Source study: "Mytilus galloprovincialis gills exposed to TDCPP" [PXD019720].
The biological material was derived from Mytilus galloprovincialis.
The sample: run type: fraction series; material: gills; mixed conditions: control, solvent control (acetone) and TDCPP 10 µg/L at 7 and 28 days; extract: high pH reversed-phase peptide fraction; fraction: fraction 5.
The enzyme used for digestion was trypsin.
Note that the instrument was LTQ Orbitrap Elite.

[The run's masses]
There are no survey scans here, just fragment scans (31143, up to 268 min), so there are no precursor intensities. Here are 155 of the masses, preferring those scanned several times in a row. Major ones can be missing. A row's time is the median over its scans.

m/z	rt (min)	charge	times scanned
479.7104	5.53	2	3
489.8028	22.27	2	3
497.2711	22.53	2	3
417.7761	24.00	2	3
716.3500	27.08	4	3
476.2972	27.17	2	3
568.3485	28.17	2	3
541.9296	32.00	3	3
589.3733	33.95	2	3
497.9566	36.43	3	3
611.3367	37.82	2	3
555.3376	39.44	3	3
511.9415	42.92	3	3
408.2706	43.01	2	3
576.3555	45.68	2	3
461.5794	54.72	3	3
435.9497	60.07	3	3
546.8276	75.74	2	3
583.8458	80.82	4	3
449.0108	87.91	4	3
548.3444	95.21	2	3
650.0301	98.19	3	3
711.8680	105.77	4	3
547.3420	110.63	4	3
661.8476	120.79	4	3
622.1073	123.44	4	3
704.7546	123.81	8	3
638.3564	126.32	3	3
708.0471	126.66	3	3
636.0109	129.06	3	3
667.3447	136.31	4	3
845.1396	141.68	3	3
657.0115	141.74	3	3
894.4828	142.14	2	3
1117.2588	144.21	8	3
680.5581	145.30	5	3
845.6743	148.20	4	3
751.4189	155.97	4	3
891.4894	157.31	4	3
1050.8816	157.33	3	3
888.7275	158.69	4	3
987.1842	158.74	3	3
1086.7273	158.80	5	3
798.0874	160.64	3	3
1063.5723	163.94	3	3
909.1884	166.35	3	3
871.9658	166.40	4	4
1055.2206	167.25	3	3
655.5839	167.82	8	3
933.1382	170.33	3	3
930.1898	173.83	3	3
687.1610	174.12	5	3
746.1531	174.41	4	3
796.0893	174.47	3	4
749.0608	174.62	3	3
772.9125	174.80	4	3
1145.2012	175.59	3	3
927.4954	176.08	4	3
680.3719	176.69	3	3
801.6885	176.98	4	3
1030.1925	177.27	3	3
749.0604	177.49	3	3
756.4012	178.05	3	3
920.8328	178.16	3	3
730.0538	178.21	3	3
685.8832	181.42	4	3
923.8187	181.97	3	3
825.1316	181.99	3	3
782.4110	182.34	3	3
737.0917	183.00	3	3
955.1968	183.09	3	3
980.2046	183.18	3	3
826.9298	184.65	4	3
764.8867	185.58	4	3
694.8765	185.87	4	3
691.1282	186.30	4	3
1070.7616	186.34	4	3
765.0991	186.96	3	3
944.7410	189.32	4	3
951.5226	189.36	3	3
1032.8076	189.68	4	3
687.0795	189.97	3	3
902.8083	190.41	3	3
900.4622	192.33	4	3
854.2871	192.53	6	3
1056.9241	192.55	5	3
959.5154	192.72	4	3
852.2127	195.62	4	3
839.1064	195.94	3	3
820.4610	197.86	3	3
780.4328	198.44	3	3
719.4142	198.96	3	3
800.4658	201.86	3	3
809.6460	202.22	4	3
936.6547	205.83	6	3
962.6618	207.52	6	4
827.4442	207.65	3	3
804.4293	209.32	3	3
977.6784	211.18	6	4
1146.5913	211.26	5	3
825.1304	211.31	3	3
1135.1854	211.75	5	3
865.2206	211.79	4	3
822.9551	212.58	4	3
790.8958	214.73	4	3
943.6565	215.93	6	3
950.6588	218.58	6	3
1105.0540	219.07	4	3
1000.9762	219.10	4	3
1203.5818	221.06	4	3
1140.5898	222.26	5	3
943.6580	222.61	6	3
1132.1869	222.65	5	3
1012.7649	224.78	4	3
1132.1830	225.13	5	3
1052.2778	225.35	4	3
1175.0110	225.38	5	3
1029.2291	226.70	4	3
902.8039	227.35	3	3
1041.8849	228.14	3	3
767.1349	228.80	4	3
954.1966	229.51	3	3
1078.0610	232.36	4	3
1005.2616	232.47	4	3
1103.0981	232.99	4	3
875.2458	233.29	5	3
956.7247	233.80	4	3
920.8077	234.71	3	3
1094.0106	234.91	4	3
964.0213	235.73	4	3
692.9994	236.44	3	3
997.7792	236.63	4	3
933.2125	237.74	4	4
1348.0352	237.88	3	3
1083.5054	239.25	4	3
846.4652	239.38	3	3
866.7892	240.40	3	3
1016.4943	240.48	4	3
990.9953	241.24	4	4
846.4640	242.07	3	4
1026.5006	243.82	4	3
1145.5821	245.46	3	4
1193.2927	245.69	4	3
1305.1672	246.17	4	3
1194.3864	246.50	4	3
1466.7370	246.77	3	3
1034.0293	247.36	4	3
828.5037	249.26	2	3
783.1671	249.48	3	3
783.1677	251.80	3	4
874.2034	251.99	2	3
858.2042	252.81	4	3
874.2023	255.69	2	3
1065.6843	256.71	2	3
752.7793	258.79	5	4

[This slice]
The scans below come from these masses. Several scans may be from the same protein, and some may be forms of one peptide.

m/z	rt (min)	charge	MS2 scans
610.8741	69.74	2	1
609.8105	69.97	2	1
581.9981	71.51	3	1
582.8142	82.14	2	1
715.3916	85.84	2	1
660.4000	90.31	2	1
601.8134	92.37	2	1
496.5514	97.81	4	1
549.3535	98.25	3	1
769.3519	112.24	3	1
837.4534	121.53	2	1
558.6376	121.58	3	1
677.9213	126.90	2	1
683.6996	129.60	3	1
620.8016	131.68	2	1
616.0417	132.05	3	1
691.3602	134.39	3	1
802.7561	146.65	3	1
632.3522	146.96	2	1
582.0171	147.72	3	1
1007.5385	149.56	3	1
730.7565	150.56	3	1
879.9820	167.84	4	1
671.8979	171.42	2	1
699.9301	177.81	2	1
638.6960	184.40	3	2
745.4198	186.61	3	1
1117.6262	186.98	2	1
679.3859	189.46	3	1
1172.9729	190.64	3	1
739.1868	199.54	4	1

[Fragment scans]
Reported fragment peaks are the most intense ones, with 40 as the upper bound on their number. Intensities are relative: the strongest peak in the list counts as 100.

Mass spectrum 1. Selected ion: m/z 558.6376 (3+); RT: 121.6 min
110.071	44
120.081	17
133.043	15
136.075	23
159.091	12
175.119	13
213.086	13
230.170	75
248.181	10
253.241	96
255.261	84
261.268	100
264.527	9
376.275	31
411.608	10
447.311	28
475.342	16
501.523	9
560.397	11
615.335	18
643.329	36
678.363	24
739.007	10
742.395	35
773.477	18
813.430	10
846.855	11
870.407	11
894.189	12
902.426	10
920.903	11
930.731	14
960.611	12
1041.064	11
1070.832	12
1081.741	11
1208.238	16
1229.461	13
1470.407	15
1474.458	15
Peak identities:
  376.275 y1
  447.311 y2
  560.397 y3
  643.329 b3
  742.395 b4
  902.426 b5
  615.335 a3
  133.043 imm(C(cam))
  136.075 imm(Y)
  230.170 whole tag
Peptide matches: {"[+229.1629]-YSYVC[+57.0215]PDIAK[+229.1629]": "secure"}
Source protein: Actin-related protein 3 (MGAL_10B075823, A0A8B6HFP1)

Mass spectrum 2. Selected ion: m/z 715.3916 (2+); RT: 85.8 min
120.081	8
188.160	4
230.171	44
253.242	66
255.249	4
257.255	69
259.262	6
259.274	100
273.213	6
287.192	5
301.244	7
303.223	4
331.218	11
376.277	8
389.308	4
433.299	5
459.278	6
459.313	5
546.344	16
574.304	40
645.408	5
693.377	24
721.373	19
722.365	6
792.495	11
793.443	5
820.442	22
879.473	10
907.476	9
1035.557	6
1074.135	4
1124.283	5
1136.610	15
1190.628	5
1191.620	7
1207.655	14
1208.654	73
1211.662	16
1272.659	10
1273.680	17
Peak identities:
  376.277 y1
  331.218 b1
  459.278 b2
  574.304 b3
  721.373 b4
  820.442 b5
  907.476 b6
  459.313 y2-CH4SO
  546.344 y3-CH4SO
  303.223 a1
  693.377 a4
  120.081 imm(F)
  230.171 whole tag
Peptide matches: {"[+229.1629]-TQDFVSM[+15.9949]K[+229.1629]": "secure"}
Source protein: alpha-L-fucosidase (MGAL_10B060485, A0A8B6HR56)

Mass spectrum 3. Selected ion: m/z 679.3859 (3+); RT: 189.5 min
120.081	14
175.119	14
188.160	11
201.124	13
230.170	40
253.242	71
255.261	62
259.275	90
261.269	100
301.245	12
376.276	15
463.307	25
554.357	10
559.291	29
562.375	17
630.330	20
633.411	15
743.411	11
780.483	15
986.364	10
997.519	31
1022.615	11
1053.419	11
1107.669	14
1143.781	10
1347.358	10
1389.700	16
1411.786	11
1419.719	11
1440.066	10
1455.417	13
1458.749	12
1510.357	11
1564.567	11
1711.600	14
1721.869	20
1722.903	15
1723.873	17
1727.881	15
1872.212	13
Peak identities:
  376.276 y1
  463.307 y2
  562.375 y3
  633.411 y4
  780.483 y5
  1022.615 y7
  559.291 b3
  630.330 b4
  743.411 b5
  997.519 b7-NH3
  301.245 a1
  120.081 imm(F)
  230.170 whole tag
Peptide matches: {"[+229.1629]-VDDAIRDLEFAVSK[+229.1629]": "secure"}
Source protein: Mitochondrial import receptor subunit TOM70 (MGAL_10B059104, A0A8B6EBS0)

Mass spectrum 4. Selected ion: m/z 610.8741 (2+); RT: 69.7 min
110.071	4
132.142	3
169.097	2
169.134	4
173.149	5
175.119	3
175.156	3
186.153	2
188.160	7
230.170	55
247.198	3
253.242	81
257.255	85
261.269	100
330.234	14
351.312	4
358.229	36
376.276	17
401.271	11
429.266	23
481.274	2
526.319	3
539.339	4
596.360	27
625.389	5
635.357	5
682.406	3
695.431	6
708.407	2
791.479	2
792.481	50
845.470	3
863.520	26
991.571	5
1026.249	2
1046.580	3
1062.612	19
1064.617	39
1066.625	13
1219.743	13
Peak identities:
  376.276 y1
  539.339 y2
  596.360 y3
  695.431 y4
  792.481 y5
  863.520 y6
  358.229 b1
  429.266 b2
  526.319 b3
  625.389 b4
  682.406 b5
  845.470 b6
  330.234 a1
  401.271 a2
  230.170 whole tag
Peptide matches: {"[+229.1629]-QAPVGYK[+229.1629]": "secure"}
Source protein: FERM domain-containing protein (MGAL_10B020586, A0A8B6CA82)

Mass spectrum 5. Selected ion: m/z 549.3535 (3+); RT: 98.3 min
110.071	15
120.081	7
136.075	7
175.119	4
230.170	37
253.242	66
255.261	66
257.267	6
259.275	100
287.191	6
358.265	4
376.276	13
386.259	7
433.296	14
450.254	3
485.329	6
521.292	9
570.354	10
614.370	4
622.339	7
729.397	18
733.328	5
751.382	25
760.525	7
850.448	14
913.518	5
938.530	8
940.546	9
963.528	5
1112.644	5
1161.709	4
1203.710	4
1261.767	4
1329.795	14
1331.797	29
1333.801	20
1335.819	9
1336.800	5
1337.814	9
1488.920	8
Peak identities:
  376.276 y1
  287.191 b1
  386.259 b2
  485.329 b3
  614.370 b4
  729.397 b5
  913.518 b7
  358.265 a2
  230.170 whole tag
Peptide matches: {"[+229.1629]-GVVEDALK[+229.1629]K[+229.1629]": "probable"}
Source protein: Lipopolysaccharide-binding protein (MGAL_10B017390, A0A8B6E9N0)

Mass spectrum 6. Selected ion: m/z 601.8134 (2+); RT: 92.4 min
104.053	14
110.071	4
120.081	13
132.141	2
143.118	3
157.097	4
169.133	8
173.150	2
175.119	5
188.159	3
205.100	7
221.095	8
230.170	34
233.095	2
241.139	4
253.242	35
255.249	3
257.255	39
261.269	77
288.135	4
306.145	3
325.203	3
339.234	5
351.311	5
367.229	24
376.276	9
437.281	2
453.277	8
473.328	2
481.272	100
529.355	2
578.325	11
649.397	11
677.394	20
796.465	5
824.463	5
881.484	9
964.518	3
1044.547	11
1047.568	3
Peak identities:
  221.095 y2
  367.229 b1
  481.272 b2
  578.325 b3
  677.394 b4
  824.463 b5
  881.484 b6
  964.518 b7-H2O
  339.234 a1
  453.277 a2
  649.397 a4
  796.465 a5
  205.100 internal TM-CO
  233.095 internal TM
  288.135 internal FGT-H2O
  306.145 internal FGT
  104.053 imm(M)
  110.071 imm(H)
  120.081 imm(F)
  230.170 whole tag
Peptide matches: {"[+229.1629]-HNPVFGTMA": "secure"}
Source protein: Actin-related protein 3 (MGAL_10B075823, A0A8B6HFP1)

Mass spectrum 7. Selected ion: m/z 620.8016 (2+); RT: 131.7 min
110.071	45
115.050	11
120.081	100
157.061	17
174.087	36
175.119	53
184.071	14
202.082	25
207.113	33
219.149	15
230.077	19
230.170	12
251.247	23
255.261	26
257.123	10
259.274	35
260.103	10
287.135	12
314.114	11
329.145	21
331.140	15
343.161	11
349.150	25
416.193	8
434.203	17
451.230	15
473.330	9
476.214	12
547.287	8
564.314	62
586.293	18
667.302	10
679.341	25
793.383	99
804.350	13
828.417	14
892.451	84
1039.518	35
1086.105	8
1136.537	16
Peak identities: nothing assigned
Peptide matches: unassigned

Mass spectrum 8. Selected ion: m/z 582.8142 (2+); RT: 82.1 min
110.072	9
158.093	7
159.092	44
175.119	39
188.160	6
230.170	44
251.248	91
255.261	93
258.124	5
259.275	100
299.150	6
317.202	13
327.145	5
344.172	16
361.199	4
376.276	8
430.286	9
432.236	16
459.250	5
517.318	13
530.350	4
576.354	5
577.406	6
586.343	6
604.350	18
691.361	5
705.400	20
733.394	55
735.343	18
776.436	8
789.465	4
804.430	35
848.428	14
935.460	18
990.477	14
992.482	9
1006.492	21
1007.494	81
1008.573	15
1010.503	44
Peak identities:
  175.119 y1
  361.199 y2
  432.236 y3
  735.343 y6
  848.428 y7
  317.202 b1
  430.286 b2
  517.318 b3
  604.350 b4
  733.394 b5
  804.430 b6
  158.093 y1-NH3
  344.172 y2-NH3
  586.343 b4-H2O
  576.354 a4
  705.400 a5
  776.436 a6
  159.092 imm(W)
  230.170 whole tag
Peptide matches: {"[+229.1629]-SISSEAWR": "secure"}
Source protein: TEPP protein (MGAL_10B057165, A0A8B6EWV8)

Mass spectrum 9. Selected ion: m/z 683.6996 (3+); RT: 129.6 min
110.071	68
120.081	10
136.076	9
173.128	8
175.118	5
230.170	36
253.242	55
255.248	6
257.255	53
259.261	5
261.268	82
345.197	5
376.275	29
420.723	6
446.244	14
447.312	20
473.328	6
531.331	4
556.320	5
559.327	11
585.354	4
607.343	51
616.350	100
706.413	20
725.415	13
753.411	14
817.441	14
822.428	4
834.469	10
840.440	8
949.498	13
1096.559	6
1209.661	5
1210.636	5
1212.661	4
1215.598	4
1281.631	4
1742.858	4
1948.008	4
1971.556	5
Peak identities:
  376.275 y1
  447.312 y2
  607.343 y3
  706.413 y4
  834.469 y5
  949.498 y6
  1096.559 y7
  345.197 b1
  446.244 b2
  559.327 b3
  616.350 b4
  753.411 b5
  840.440 b6
  420.723 b6++
  817.441 y5-NH3
  822.428 b6-H2O
  531.331 a3
  725.415 a5
  110.071 imm(H)
  120.081 imm(F)
  230.170 whole tag
Peptide matches: {"[+229.1629]-DTLGHSLFDQVC[+57.0215]AK[+229.1629]": "secure"}
Source protein: FERM domain-containing protein (MGAL_10B020586, A0A8B6CA82)

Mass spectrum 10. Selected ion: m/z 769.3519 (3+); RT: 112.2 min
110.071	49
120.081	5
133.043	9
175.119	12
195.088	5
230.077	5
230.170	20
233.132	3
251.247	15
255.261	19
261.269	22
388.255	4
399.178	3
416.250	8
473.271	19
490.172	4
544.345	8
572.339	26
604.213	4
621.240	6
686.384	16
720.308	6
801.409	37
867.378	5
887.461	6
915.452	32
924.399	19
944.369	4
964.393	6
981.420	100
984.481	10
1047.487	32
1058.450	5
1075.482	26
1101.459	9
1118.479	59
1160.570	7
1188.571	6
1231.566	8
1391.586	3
Peak identities:
  175.119 y1
  621.240 y5
  720.308 y6
  867.378 y7
  924.399 y8
  981.420 y9
  1118.479 y10
  1231.566 y11
  1391.586 y12
  416.250 b1
  473.271 b2
  572.339 b3
  686.384 b4
  801.409 b5
  915.452 b6
  1075.482 b7
  1188.571 b8
  490.172 y4-NH3
  604.213 y5-NH3
  964.393 y9-NH3
  1101.459 y10-NH3
  1058.450 b7-NH3
  388.255 a1
  544.345 a3
  887.461 a6
  1047.487 a7
  1160.570 a8
  195.088 internal HG
  230.077 internal ND
  399.178 internal HGGF
  110.071 imm(H)
  120.081 imm(F)
  133.043 imm(C(cam))
  230.170 whole tag
Peptide matches: {"[+229.1629]-WGVNDNC[+57.0215]IHGGFVNC[+57.0215]GDR": "secure"}
Source protein: alpha-L-fucosidase (MGAL_10B060485, A0A8B6HR56)

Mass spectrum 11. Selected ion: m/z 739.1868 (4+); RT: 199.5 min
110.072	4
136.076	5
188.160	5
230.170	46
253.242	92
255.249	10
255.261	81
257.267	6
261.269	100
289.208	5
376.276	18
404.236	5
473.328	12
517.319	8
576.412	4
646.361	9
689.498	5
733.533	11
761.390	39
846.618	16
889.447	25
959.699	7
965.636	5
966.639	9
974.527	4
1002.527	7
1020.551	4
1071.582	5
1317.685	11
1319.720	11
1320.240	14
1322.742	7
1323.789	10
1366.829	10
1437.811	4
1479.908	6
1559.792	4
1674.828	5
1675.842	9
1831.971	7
Peak identities:
  376.276 y1
  733.533 y2
  846.618 y3
  959.699 y4
  1366.829 y7
  1479.908 y8
  404.236 b2
  517.319 b3
  646.361 b4
  761.390 b5
  889.447 b6
  1002.527 b7
  1831.971 b12
  289.208 a1
  136.076 imm(Y)
  230.170 whole tag
Peptide matches: {"[+229.1629]-SSLEDQIK[+229.1629]DLEDYIIK[+229.1629]K[+229.1629]": "secure"}
Source protein: FERM domain-containing protein (MGAL_10B020586, A0A8B6CA82)

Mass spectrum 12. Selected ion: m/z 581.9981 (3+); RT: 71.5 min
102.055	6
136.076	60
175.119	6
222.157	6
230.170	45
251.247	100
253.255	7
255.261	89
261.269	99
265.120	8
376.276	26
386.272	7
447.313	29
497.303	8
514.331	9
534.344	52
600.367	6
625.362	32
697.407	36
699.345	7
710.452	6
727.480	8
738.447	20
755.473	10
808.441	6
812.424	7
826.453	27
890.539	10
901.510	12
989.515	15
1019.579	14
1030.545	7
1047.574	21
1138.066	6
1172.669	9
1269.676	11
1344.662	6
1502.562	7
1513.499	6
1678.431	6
Peak identities:
  376.276 y1
  447.313 y2
  534.344 y3
  697.407 y4
  826.453 y5
  989.515 y6
  386.272 b1
  514.331 b2
  755.473 b4
  1047.574 b6
  808.441 y5-H2O
  497.303 b2-NH3
  625.362 b3-NH3
  738.447 b4-NH3
  901.510 b5-NH3
  1030.545 b6-NH3
  727.480 a4
  1019.579 a6
  102.055 imm(E)
  136.076 imm(Y)
  230.170 whole tag
Peptide matches: {"[+229.1629]-RQQLYEYSAK[+229.1629]": "secure"}
Source protein: Uncharacterized protein (MGAL_10B091382, A0A8B6CJU8)

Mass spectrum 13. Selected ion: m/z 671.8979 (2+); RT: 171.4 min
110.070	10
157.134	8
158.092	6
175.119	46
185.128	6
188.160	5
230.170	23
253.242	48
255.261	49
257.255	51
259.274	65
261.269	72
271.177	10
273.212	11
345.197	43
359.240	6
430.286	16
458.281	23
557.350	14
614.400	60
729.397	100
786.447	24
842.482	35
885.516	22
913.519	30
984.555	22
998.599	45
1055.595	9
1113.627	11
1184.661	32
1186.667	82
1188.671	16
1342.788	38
Peak identities:
  175.119 y1
  359.240 y3
  614.400 y6
  786.447 y8
  885.516 y9
  998.599 y10
  345.197 b1
  458.281 b2
  557.350 b3
  729.397 b5
  842.482 b6
  913.519 b7
  984.555 b8
  1055.595 b9
  158.092 y1-NH3
  271.177 y2-NH3
  430.286 a2
  1342.788 precursor
  157.134 internal LA-CO
  185.128 internal LA
  230.170 whole tag
Peptide matches: {"[+229.1629]-DLVGDLAAAIR": "secure"}
Source protein: alpha-L-fucosidase (MGAL_10B090595, A0A8B6FU21)

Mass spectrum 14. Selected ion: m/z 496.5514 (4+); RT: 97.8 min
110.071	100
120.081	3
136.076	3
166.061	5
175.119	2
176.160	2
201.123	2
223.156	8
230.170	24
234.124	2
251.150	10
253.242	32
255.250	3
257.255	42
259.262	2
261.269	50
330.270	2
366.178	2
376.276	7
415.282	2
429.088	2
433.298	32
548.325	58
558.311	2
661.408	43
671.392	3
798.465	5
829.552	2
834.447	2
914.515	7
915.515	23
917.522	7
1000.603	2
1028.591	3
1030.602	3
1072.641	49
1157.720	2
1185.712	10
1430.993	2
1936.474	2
Peak identities:
  376.276 y1
  433.298 y2
  548.325 y3
  661.408 y4
  798.465 y5
  829.552 b3
  415.282 b3++
  1072.641 b5
  223.156 internal LH-CO
  251.150 internal LH
  366.178 internal DLH
  110.071 imm(H)
  230.170 whole tag
Peptide matches: {"[+229.1629]-K[+229.1629]LEQDLHLDGK[+229.1629]": "secure"}
Source protein: Interleukin enhancer-binding factor 2 (MGAL_10B013438, A0A8B6HEK0)

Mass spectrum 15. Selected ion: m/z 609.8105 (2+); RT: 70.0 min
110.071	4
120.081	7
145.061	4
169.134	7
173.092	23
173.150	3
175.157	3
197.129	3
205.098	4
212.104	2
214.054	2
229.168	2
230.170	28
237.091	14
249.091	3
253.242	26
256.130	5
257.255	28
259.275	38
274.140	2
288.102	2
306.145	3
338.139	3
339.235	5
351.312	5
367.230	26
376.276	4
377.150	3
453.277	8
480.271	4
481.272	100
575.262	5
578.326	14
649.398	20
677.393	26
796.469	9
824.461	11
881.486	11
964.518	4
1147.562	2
Compared with scan 6, this peptide measures about 15.99 Da heavier. The peaks in common include scan 6's b1, b2, b3, b4, b5 and b6. Moved by the same mass: that scan's y2 to 237.091.
Peak identities:
  237.091 y2
  338.139 y3
  367.230 b1
  481.272 b2
  578.326 b3
  677.393 b4
  824.461 b5
  881.486 b6
  173.092 y2-CH4SO
  274.140 y3-CH4SO
  377.150 y4-H2O
  964.518 b7-H2O
  339.235 a1
  453.277 a2
  649.398 a4
  796.469 a5
  169.134 internal PV-CO
  197.129 internal PV
  205.098 internal FG
  212.104 internal NP
  249.091 internal TM[+15.9949]
  306.145 internal FGT
  110.071 imm(H)
  120.081 imm(F)
  230.170 whole tag
Peptide matches: {"[+229.1629]-HNPVFGTM[+15.9949]A": "secure"}
Source protein: Actin-related protein 3 (MGAL_10B075823, A0A8B6HFP1)

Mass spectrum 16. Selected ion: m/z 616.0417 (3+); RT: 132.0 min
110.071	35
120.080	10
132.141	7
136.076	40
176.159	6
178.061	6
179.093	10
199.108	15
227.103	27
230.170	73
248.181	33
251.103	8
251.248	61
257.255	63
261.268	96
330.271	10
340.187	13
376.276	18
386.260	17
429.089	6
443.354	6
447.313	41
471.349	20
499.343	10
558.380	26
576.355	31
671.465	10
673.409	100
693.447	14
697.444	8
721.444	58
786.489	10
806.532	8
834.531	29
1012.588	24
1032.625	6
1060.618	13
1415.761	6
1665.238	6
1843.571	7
Peak identities:
  376.276 y1
  447.313 y2
  576.355 y3
  673.409 y4
  786.489 y5
  1012.588 y7
  251.103 b2
  721.444 b4
  834.531 b5
  1060.618 b7
  693.447 a4
  806.532 a5
  1032.625 a7
  340.187 internal LPE
  558.380 internal SIK[+229.1629]
  671.465 internal SIK[+229.1629]L
  697.444 internal K[+229.1629]LPE
  136.076 imm(Y)
  230.170 whole tag
Peptide matches: {"YSIK[+229.1629]LPELPEAK[+229.1629]": "secure"}
Source protein: TEPP protein (MGAL_10B057165, A0A8B6EWV8)

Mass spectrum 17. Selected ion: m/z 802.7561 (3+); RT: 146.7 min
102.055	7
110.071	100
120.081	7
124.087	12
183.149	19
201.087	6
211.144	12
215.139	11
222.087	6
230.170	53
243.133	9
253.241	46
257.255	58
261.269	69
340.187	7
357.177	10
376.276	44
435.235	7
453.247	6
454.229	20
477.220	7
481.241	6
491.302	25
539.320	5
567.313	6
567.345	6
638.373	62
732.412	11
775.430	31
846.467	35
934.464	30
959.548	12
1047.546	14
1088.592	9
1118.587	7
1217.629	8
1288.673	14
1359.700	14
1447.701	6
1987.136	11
Peak identities:
  376.276 y1
  934.464 b12++
  481.241 y5-NH3++
  1359.700 y8-H2O
  102.055 imm(E)
  120.081 imm(F)
  230.170 whole tag
Peptide matches: {"[+229.1629]-RTMFTYRNEYFEYK[+229.1629]": "outside chance", "[+229.1629]-SIHLISNTEDVEDAFEK[+229.1629] selected as M+1": "outside chance", "[+229.1629]-SIHLISN[+0.9840]TEDVEDAFEK[+229.1629]": "outside chance"}

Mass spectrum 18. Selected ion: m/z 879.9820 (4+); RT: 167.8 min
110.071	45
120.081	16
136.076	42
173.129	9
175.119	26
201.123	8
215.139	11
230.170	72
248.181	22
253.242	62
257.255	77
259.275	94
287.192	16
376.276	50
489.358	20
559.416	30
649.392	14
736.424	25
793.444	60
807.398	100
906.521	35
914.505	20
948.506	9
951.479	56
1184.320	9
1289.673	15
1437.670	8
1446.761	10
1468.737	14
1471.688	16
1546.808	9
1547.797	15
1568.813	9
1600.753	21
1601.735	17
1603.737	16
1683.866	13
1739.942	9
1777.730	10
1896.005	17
Peak identities:
  376.276 y1
  489.358 y2
  649.392 y3
  736.424 y4
  793.444 y5
  906.521 y6
  1289.673 b11
  1546.808 b14
  1683.866 b15
  1896.005 b17
  948.506 b17++
  110.071 imm(H)
  136.076 imm(Y)
  230.170 whole tag
Peptide matches: {"[+229.1629]-TLTGTVIDSGDGVTHVIPVAEGYVIGSC[+57.0215]IK[+229.1629]": "probable"}
Source protein: Actin-related protein 3 (MGAL_10B075823, A0A8B6HFP1)

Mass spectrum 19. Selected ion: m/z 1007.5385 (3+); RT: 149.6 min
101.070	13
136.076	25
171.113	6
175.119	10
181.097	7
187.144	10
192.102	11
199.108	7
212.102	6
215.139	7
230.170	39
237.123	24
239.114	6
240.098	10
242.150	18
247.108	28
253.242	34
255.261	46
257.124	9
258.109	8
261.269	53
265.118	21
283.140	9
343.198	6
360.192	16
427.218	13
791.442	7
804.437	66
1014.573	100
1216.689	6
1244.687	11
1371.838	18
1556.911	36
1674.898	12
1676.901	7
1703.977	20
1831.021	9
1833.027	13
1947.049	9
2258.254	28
Peak identities:
  175.119 y1
  804.437 y7
  1014.573 y9
  1371.838 y10
  1556.911 y12
  1703.977 y13
  1947.049 y15
  2258.254 y18
  265.118 b2
  247.108 b2-H2O
  360.192 b3-H2O
  237.123 a2
  171.113 internal PT-CO
  181.097 internal PT-H2O
  187.144 internal TL-CO
  199.108 internal PT
  215.139 internal TL
  240.098 internal QE-H2O
  242.150 internal LQ
  257.124 internal QQ
  258.109 internal QE
  283.140 internal PAN
  343.198 internal TLQ
  427.218 internal PTLD
  101.070 imm(Q)
  136.076 imm(Y)
  230.170 whole tag
Peptide matches: {"YTLQQEPTLDQFGQK[+229.1629]PIPANIYAR": "probable"}
Source protein: TEPP protein (MGAL_10B057165, A0A8B6EWV8)

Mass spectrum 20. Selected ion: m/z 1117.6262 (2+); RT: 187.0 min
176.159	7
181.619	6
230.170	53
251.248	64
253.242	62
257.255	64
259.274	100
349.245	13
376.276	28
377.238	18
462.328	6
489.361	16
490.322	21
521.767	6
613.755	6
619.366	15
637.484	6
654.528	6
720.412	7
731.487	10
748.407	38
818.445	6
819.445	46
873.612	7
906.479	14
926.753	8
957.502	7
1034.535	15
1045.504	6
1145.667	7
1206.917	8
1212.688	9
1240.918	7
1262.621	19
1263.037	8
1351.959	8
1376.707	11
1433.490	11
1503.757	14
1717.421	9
Peak identities:
  376.276 y1
  489.361 y2
  731.487 y4
  377.238 b1
  490.322 b2
  619.366 b3
  748.407 b4
  819.445 b5
  906.479 b6
  1034.535 b7
  1262.621 b9
  1503.757 b11
  349.245 a1
  462.328 a2
  720.412 a4
  230.170 whole tag
Peptide matches: {"[+229.1629]-FLEEASQNNLQELLK[+229.1629]": "secure"}
Source protein: Importin N-terminal domain-containing protein (MGAL_10B008018, A0A8B6EVV6)

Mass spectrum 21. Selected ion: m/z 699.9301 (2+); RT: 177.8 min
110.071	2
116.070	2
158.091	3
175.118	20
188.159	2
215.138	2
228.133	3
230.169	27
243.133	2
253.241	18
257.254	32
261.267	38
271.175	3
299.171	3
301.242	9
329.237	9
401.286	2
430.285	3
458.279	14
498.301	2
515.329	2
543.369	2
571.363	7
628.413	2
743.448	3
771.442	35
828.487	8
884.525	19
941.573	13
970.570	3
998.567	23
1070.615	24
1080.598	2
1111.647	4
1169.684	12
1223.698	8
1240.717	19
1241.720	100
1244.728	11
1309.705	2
Peak identities:
  175.118 y1
  401.286 y3
  515.329 y4
  628.413 y5
  828.487 y7
  941.573 y8
  1070.615 y9
  329.237 b1
  458.279 b2
  571.363 b3
  771.442 b5
  884.525 b6
  998.567 b7
  1111.647 b8
  158.091 y1-NH3
  271.175 y2-NH3
  498.301 y4-NH3
  301.242 a1
  430.285 a2
  543.369 a3
  743.448 a5
  970.570 a7
  215.138 internal EI-CO
  228.133 internal LN
  243.133 internal EI
  299.171 internal ALN
  230.169 whole tag
Peptide matches: {"[+229.1629]-VEIEALNLLR": "secure"}
Source protein: Death domain-containing protein (MGAL_10B043264, A0A8B6DSC9)

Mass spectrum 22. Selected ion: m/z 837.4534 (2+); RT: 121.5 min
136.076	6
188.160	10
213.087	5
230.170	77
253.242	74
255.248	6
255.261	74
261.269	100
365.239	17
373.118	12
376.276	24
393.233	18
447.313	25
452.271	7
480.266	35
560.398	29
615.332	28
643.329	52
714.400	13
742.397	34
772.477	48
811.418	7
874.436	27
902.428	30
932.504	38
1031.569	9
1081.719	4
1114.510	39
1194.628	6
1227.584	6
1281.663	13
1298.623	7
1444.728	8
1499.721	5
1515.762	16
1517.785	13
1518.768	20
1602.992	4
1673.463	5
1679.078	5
The same neutral mass as scan 1, in a different charge state and at about the same time. The peaks in common include that scan's b3, b4, b5, y1, y2 and y3.
Peak identities:
  376.276 y1
  447.313 y2
  560.398 y3
  772.477 y5
  932.504 y6
  1031.569 y7
  1194.628 y8
  1281.663 y9
  393.233 b1
  480.266 b2
  643.329 b3
  742.397 b4
  902.428 b5
  1114.510 b7
  1227.584 b8
  1298.623 b9
  365.239 a1
  452.271 a2
  615.332 a3
  714.400 a4
  874.436 a5
  213.087 internal PD
  373.118 internal C[+57.0215]PD
  136.076 imm(Y)
  230.170 whole tag
Peptide matches: {"[+229.1629]-YSYVC[+57.0215]PDIAK[+229.1629]": "secure"}
Source protein: Actin-related protein 3 (MGAL_10B075823, A0A8B6HFP1)

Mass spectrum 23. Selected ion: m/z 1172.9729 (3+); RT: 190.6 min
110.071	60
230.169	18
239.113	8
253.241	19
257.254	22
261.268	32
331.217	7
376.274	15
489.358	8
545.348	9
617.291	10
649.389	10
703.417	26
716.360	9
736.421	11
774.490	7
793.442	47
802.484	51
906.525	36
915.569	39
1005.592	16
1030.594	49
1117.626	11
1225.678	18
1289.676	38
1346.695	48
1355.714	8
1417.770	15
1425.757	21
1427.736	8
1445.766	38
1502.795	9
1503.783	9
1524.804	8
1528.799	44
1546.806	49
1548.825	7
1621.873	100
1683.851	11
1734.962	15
Same neutral mass as scan 18, at another charge, but 23 min later. The peaks in common include scan 18's b11, b14, y1, y2, y3, y4, y5 and y6.
Peak identities:
  376.274 y1
  489.358 y2
  649.389 y3
  736.421 y4
  793.442 y5
  906.525 y6
  1005.592 y7
  1225.678 y9
  1425.757 y11
  1621.873 y13
  1734.962 y14
  331.217 b1
  545.348 b3
  703.417 b5
  802.484 b6
  915.569 b7
  1030.594 b8
  1117.626 b9
  1289.676 b11
  1346.695 b12
  1445.766 b13
  1546.806 b14
  1528.799 b14-H2O
  774.490 a6
  1417.770 a13
  239.113 internal TH
  617.291 internal PVAEGY
  110.071 imm(H)
  230.169 whole tag
Peptide matches: {"[+229.1629]-TLTGTVIDSGDGVTHVIPVAEGYVIGSC[+57.0215]IK[+229.1629]": "secure"}
Source protein: Actin-related protein 3 (MGAL_10B075823, A0A8B6HFP1)

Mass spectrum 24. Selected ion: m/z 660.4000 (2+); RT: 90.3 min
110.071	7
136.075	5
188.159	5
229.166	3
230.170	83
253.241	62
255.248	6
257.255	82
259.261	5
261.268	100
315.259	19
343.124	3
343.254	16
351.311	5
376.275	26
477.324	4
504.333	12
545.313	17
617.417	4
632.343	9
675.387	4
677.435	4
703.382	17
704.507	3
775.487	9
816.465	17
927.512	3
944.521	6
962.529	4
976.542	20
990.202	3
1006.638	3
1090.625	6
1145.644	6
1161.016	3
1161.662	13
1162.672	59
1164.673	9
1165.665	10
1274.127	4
Peak identities:
  376.275 y1
  504.333 y2
  617.417 y3
  775.487 y5
  343.254 b1
  545.313 b3
  632.343 b4
  703.382 b5
  816.465 b6
  944.521 b7
  315.259 a1
  675.387 a5
  230.170 whole tag
Peptide matches: {"[+229.1629]-LSDSAIQK[+229.1629]": "secure"}
Source protein: Death domain-containing protein (MGAL_10B043264, A0A8B6DSC9)

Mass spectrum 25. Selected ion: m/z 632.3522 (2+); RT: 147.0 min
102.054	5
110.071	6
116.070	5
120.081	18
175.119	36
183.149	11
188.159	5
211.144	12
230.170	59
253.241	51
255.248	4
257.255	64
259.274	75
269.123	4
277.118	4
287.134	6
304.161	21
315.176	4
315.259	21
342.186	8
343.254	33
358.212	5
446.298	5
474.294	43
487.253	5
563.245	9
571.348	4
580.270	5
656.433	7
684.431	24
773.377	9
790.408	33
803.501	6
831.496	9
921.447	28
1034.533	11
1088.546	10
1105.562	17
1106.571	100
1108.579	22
Peak identities:
  175.119 y1
  304.161 y2
  580.270 y4
  790.408 y6
  921.447 y7
  343.254 b1
  474.294 b2
  571.348 b3
  684.431 b4
  831.496 b5
  287.134 y2-NH3
  563.245 y4-NH3
  773.377 y6-NH3
  315.259 a1
  446.298 a2
  656.433 a4
  803.501 a5
  342.186 internal MPI
  358.212 internal PIF
  487.253 internal PIFE
  102.054 imm(E)
  120.081 imm(F)
  230.170 whole tag
Peptide matches: {"[+229.1629]-IMPIFEER": "secure"}
Source protein: alpha-L-fucosidase (MGAL_10B090595, A0A8B6FU21)

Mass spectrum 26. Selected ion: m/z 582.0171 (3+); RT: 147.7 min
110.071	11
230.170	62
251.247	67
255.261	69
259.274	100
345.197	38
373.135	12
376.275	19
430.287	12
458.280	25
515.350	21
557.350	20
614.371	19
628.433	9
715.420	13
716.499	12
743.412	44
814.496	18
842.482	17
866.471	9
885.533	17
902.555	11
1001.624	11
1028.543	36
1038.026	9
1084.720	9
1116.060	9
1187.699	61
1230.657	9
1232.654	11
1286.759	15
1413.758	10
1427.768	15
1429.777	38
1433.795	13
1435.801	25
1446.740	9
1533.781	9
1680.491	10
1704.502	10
Peak identities:
  376.275 y1
  716.499 y4
  902.555 y6
  1001.624 y7
  1187.699 y9
  1286.759 y10
  345.197 b1
  458.280 b2
  557.350 b3
  614.371 b4
  743.412 b5
  842.482 b6
  1028.543 b8
  515.350 y2-NH3
  628.433 y3-NH3
  814.496 y5-NH3
  885.533 y6-NH3
  430.287 a2
  715.420 a5
  230.170 whole tag
Peptide matches: {"[+229.1629]-DIVGEVADAIRK[+229.1629]": "secure"}
Source protein: alpha-L-fucosidase (MGAL_10B060485, A0A8B6HR56)

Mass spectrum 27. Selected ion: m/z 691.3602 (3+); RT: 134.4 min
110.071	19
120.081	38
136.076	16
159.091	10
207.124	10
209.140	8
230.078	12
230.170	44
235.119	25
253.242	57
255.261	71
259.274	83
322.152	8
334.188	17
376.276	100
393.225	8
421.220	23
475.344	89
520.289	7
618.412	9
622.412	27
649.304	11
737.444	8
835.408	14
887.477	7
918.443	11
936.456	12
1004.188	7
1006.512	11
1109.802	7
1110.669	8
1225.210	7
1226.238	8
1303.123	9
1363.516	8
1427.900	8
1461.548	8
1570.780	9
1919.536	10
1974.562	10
Peak identities:
  376.276 y1
  475.344 y2
  622.412 y3
  737.444 y4
  421.220 b4
  520.289 b5
  835.408 b7
  936.456 b8
  1006.512 y7-NH3
  918.443 b8-H2O
  393.225 a4
  207.124 internal PH-CO
  230.078 internal DN
  235.119 internal PH
  322.152 internal SPH
  334.188 internal PHV
  649.304 internal PHVWE
  110.071 imm(H)
  120.081 imm(F)
  159.091 imm(W)
  230.170 whole tag
Peptide matches: {"VSPHVWETLGDNDFVK[+229.1629]": "secure"}
Source protein: Phosphoenolpyruvate carboxykinase (G5D8W7)

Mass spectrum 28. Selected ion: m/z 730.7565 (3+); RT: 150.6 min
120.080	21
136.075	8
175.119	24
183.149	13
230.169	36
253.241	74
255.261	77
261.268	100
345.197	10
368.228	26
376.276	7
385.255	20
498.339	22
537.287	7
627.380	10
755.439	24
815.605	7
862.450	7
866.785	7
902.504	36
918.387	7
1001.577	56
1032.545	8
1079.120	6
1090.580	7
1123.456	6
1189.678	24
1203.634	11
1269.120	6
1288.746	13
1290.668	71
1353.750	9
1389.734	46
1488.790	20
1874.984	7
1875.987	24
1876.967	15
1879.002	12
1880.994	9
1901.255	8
Peak identities:
  175.119 y1
  385.255 y3
  498.339 y4
  627.380 y5
  755.439 y6
  902.504 y7
  1001.577 y8
  1203.634 y10
  1290.668 y11
  1389.734 y12
  1488.790 y13
  345.197 b1
  1189.678 b7
  1288.746 b8
  368.228 y3-NH3
  120.080 imm(F)
  230.169 whole tag
Peptide matches: {"[+229.1629]-DK[+229.1629]VVSSDVFQELPLR": "secure"}
Source protein: Programmed cell death protein 4 (MGAL_10B022127, A0A8B6GZ77)

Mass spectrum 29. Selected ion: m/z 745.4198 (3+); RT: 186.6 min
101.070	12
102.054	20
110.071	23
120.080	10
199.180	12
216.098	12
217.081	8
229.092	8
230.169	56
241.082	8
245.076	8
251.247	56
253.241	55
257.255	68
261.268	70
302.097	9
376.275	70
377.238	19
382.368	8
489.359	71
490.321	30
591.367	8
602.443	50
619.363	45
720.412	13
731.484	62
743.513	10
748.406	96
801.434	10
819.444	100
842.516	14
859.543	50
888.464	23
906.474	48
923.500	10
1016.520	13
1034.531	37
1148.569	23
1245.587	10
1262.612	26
Same neutral mass as scan 20, at another charge and at about the same time. Recurring here: scan 20's b4, b5, b6, b7, b9, y1, y2 and y4.
Peak identities:
  376.275 y1
  489.359 y2
  602.443 y3
  731.484 y4
  859.543 y5
  377.238 b1
  490.321 b2
  619.363 b3
  748.406 b4
  819.444 b5
  906.474 b6
  1034.531 b7
  1148.569 b8
  1262.612 b9
  842.516 y5-NH3
  801.434 b5-H2O
  888.464 b6-H2O
  1016.520 b7-H2O
  1245.587 b9-NH3
  591.367 a3
  720.412 a4
  216.098 internal SQ
  229.092 internal NN
  101.070 imm(Q)
  102.054 imm(E)
  120.080 imm(F)
  230.169 whole tag
Peptide matches: {"[+229.1629]-FLEEASQNNLQELLK[+229.1629]": "secure"}
Source protein: Importin N-terminal domain-containing protein (MGAL_10B008018, A0A8B6EVV6)

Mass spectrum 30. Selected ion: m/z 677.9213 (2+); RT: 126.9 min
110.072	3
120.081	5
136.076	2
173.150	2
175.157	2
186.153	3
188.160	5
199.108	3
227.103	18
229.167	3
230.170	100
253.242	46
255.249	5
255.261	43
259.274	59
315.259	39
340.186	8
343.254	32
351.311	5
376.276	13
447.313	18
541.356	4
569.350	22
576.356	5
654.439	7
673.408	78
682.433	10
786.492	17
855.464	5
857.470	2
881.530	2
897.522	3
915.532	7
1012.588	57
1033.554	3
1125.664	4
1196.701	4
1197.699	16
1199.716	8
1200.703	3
Relative to scan 16, the neutral mass is about 491.28 Da lighter. Shared peaks include scan 16's y1, y2, y3, y4, y5 and y7. Moved by the same mass: that scan's b5 to 343.254 (b1 here), b7 to 569.350 (b3 here).
Peak identities:
  376.276 y1
  447.313 y2
  576.356 y3
  673.408 y4
  786.492 y5
  915.532 y6
  1012.588 y7
  343.254 b1
  569.350 b3
  682.433 b4
  897.522 y6-H2O
  315.259 a1
  541.356 a3
  654.439 a4
  199.108 internal PE-CO
  227.103 internal PE
  340.186 internal PEL
  230.170 whole tag
Peptide matches: {"[+229.1629]-LPELPEAK[+229.1629]": "secure"}
Source protein: TEPP protein (MGAL_10B057165, A0A8B6EWV8)

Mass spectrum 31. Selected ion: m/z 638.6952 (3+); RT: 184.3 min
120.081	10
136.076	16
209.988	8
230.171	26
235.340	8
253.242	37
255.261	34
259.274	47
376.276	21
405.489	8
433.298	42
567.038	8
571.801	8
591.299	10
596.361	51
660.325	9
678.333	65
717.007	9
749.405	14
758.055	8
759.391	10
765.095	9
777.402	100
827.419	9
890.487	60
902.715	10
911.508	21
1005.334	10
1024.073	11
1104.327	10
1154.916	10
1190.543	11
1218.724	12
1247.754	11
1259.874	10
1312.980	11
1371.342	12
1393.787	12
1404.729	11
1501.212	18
Peak identities:
  376.276 y1
  433.298 y2
  596.361 y3
  911.508 y6
  591.299 b3
  678.333 b4
  777.402 b5
  890.487 b6
  1218.724 y9-H2O
  660.325 b4-H2O
  759.391 b5-H2O
  749.405 a5
  136.076 imm(Y)
  230.171 whole tag
Peptide matches: {"[+229.1629]-EMTSVLISDLYGK[+229.1629]": "secure"}
Source protein: Programmed cell death protein 4 (MGAL_10B022127, A0A8B6GZ77)

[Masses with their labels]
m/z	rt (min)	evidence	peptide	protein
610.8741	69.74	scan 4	[+229.1629]-QAPVGYK[+229.1629]	FERM domain-containing protein (A0A8B6CA82)
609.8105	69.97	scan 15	[+229.1629]-HNPVFGTM[+15.9949]A	Actin-related protein 3 (A0A8B6HFP1)
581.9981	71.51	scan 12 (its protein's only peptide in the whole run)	[+229.1629]-RQQLYEYSAK[+229.1629]	Uncharacterized protein (A0A8B6CJU8) (rests on one peptide)
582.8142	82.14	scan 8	[+229.1629]-SISSEAWR	TEPP protein (A0A8B6EWV8)
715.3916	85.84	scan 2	[+229.1629]-TQDFVSM[+15.9949]K[+229.1629]	alpha-L-fucosidase (A0A8B6HR56)
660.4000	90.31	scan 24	[+229.1629]-LSDSAIQK[+229.1629]	Death domain-containing protein (A0A8B6DSC9)
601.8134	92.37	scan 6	[+229.1629]-HNPVFGTMA	Actin-related protein 3 (A0A8B6HFP1)
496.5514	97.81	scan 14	[+229.1629]-K[+229.1629]LEQDLHLDGK[+229.1629]	Interleukin enhancer-binding factor 2 (A0A8B6HEK0)
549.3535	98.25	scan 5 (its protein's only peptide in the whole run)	[+229.1629]-GVVEDALK[+229.1629]K[+229.1629]	Lipopolysaccharide-binding protein (A0A8B6E9N0) (rests on one peptide)
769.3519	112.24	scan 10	[+229.1629]-WGVNDNC[+57.0215]IHGGFVNC[+57.0215]GDR	alpha-L-fucosidase (A0A8B6HR56)
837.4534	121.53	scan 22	[+229.1629]-YSYVC[+57.0215]PDIAK[+229.1629]	Actin-related protein 3 (A0A8B6HFP1)
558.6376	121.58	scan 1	[+229.1629]-YSYVC[+57.0215]PDIAK[+229.1629]	Actin-related protein 3 (A0A8B6HFP1)
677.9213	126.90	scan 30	[+229.1629]-LPELPEAK[+229.1629]	TEPP protein (A0A8B6EWV8)
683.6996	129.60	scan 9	[+229.1629]-DTLGHSLFDQVC[+57.0215]AK[+229.1629]	FERM domain-containing protein (A0A8B6CA82)
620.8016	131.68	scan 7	unlabelled	-
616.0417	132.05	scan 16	YSIK[+229.1629]LPELPEAK[+229.1629]	TEPP protein (A0A8B6EWV8)
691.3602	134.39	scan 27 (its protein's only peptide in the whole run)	VSPHVWETLGDNDFVK[+229.1629]	Phosphoenolpyruvate carboxykinase (G5D8W7) (rests on one peptide)
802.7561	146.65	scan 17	[+229.1629]-RTMFTYRNEYFEYK[+229.1629] (only a guess)	-
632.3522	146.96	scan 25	[+229.1629]-IMPIFEER	alpha-L-fucosidase (A0A8B6FU21)
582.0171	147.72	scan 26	[+229.1629]-DIVGEVADAIRK[+229.1629]	alpha-L-fucosidase (A0A8B6HR56)
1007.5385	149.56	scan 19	YTLQQEPTLDQFGQK[+229.1629]PIPANIYAR	TEPP protein (A0A8B6EWV8)
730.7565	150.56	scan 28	[+229.1629]-DK[+229.1629]VVSSDVFQELPLR	Programmed cell death protein 4 (A0A8B6GZ77)
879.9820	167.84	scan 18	[+229.1629]-TLTGTVIDSGDGVTHVIPVAEGYVIGSC[+57.0215]IK[+229.1629]	Actin-related protein 3 (A0A8B6HFP1)
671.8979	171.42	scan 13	[+229.1629]-DLVGDLAAAIR	alpha-L-fucosidase (A0A8B6FU21)
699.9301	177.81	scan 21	[+229.1629]-VEIEALNLLR	Death domain-containing protein (A0A8B6DSC9)
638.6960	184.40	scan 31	[+229.1629]-EMTSVLISDLYGK[+229.1629]	Programmed cell death protein 4 (A0A8B6GZ77)
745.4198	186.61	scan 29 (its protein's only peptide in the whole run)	[+229.1629]-FLEEASQNNLQELLK[+229.1629]	Importin N-terminal domain-containing protein (A0A8B6EVV6) (rests on one peptide)
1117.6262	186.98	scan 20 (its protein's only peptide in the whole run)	[+229.1629]-FLEEASQNNLQELLK[+229.1629]	Importin N-terminal domain-containing protein (A0A8B6EVV6) (rests on one peptide)
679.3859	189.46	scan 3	[+229.1629]-VDDAIRDLEFAVSK[+229.1629]	Mitochondrial import receptor subunit TOM70 (A0A8B6EBS0)
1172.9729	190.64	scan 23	[+229.1629]-TLTGTVIDSGDGVTHVIPVAEGYVIGSC[+57.0215]IK[+229.1629]	Actin-related protein 3 (A0A8B6HFP1)
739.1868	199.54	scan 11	[+229.1629]-SSLEDQIK[+229.1629]DLEDYIIK[+229.1629]K[+229.1629]	FERM domain-containing protein (A0A8B6CA82)

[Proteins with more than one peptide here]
- Scans 1, 6, 15, 18, 22 and 23: 3 peptides of Actin-related protein 3 (MGAL_10B075823, A0A8B6HFP1). These scans cover residues 162-191, 231-240 and 410-418 of its 418 residues.
- Scans 2, 10 and 26: 3 peptides of alpha-L-fucosidase (MGAL_10B060485, A0A8B6HR56). These scans cover residues 406-417, 447-454 and 509-526 of its 631 residues.
- Scans 4, 9 and 11: 3 peptides of FERM domain-containing protein (MGAL_10B020586, A0A8B6CA82). These scans cover residues 35-48, 286-292 and 510-526 of its 650 residues.
- Scans 8, 16, 19 and 30: 4 peptides of TEPP protein (MGAL_10B057165, A0A8B6EWV8). These scans cover residues 132-143, 165-188 and 199-206 of its 206 residues.
- Scans 13 and 25: 2 peptides of alpha-L-fucosidase (MGAL_10B090595, A0A8B6FU21). These scans cover residues 38-48 and 224-231 of its 803 residues.
- Scans 21 and 24: 2 peptides of Death domain-containing protein (MGAL_10B043264, A0A8B6DSC9). These scans cover residues 2-11 and 976-983 of its 1013 residues.
- Scans 28 and 31: 2 peptides of Programmed cell death protein 4 (MGAL_10B022127, A0A8B6GZ77). These scans cover residues 207-219 and 426-440 of its 460 residues.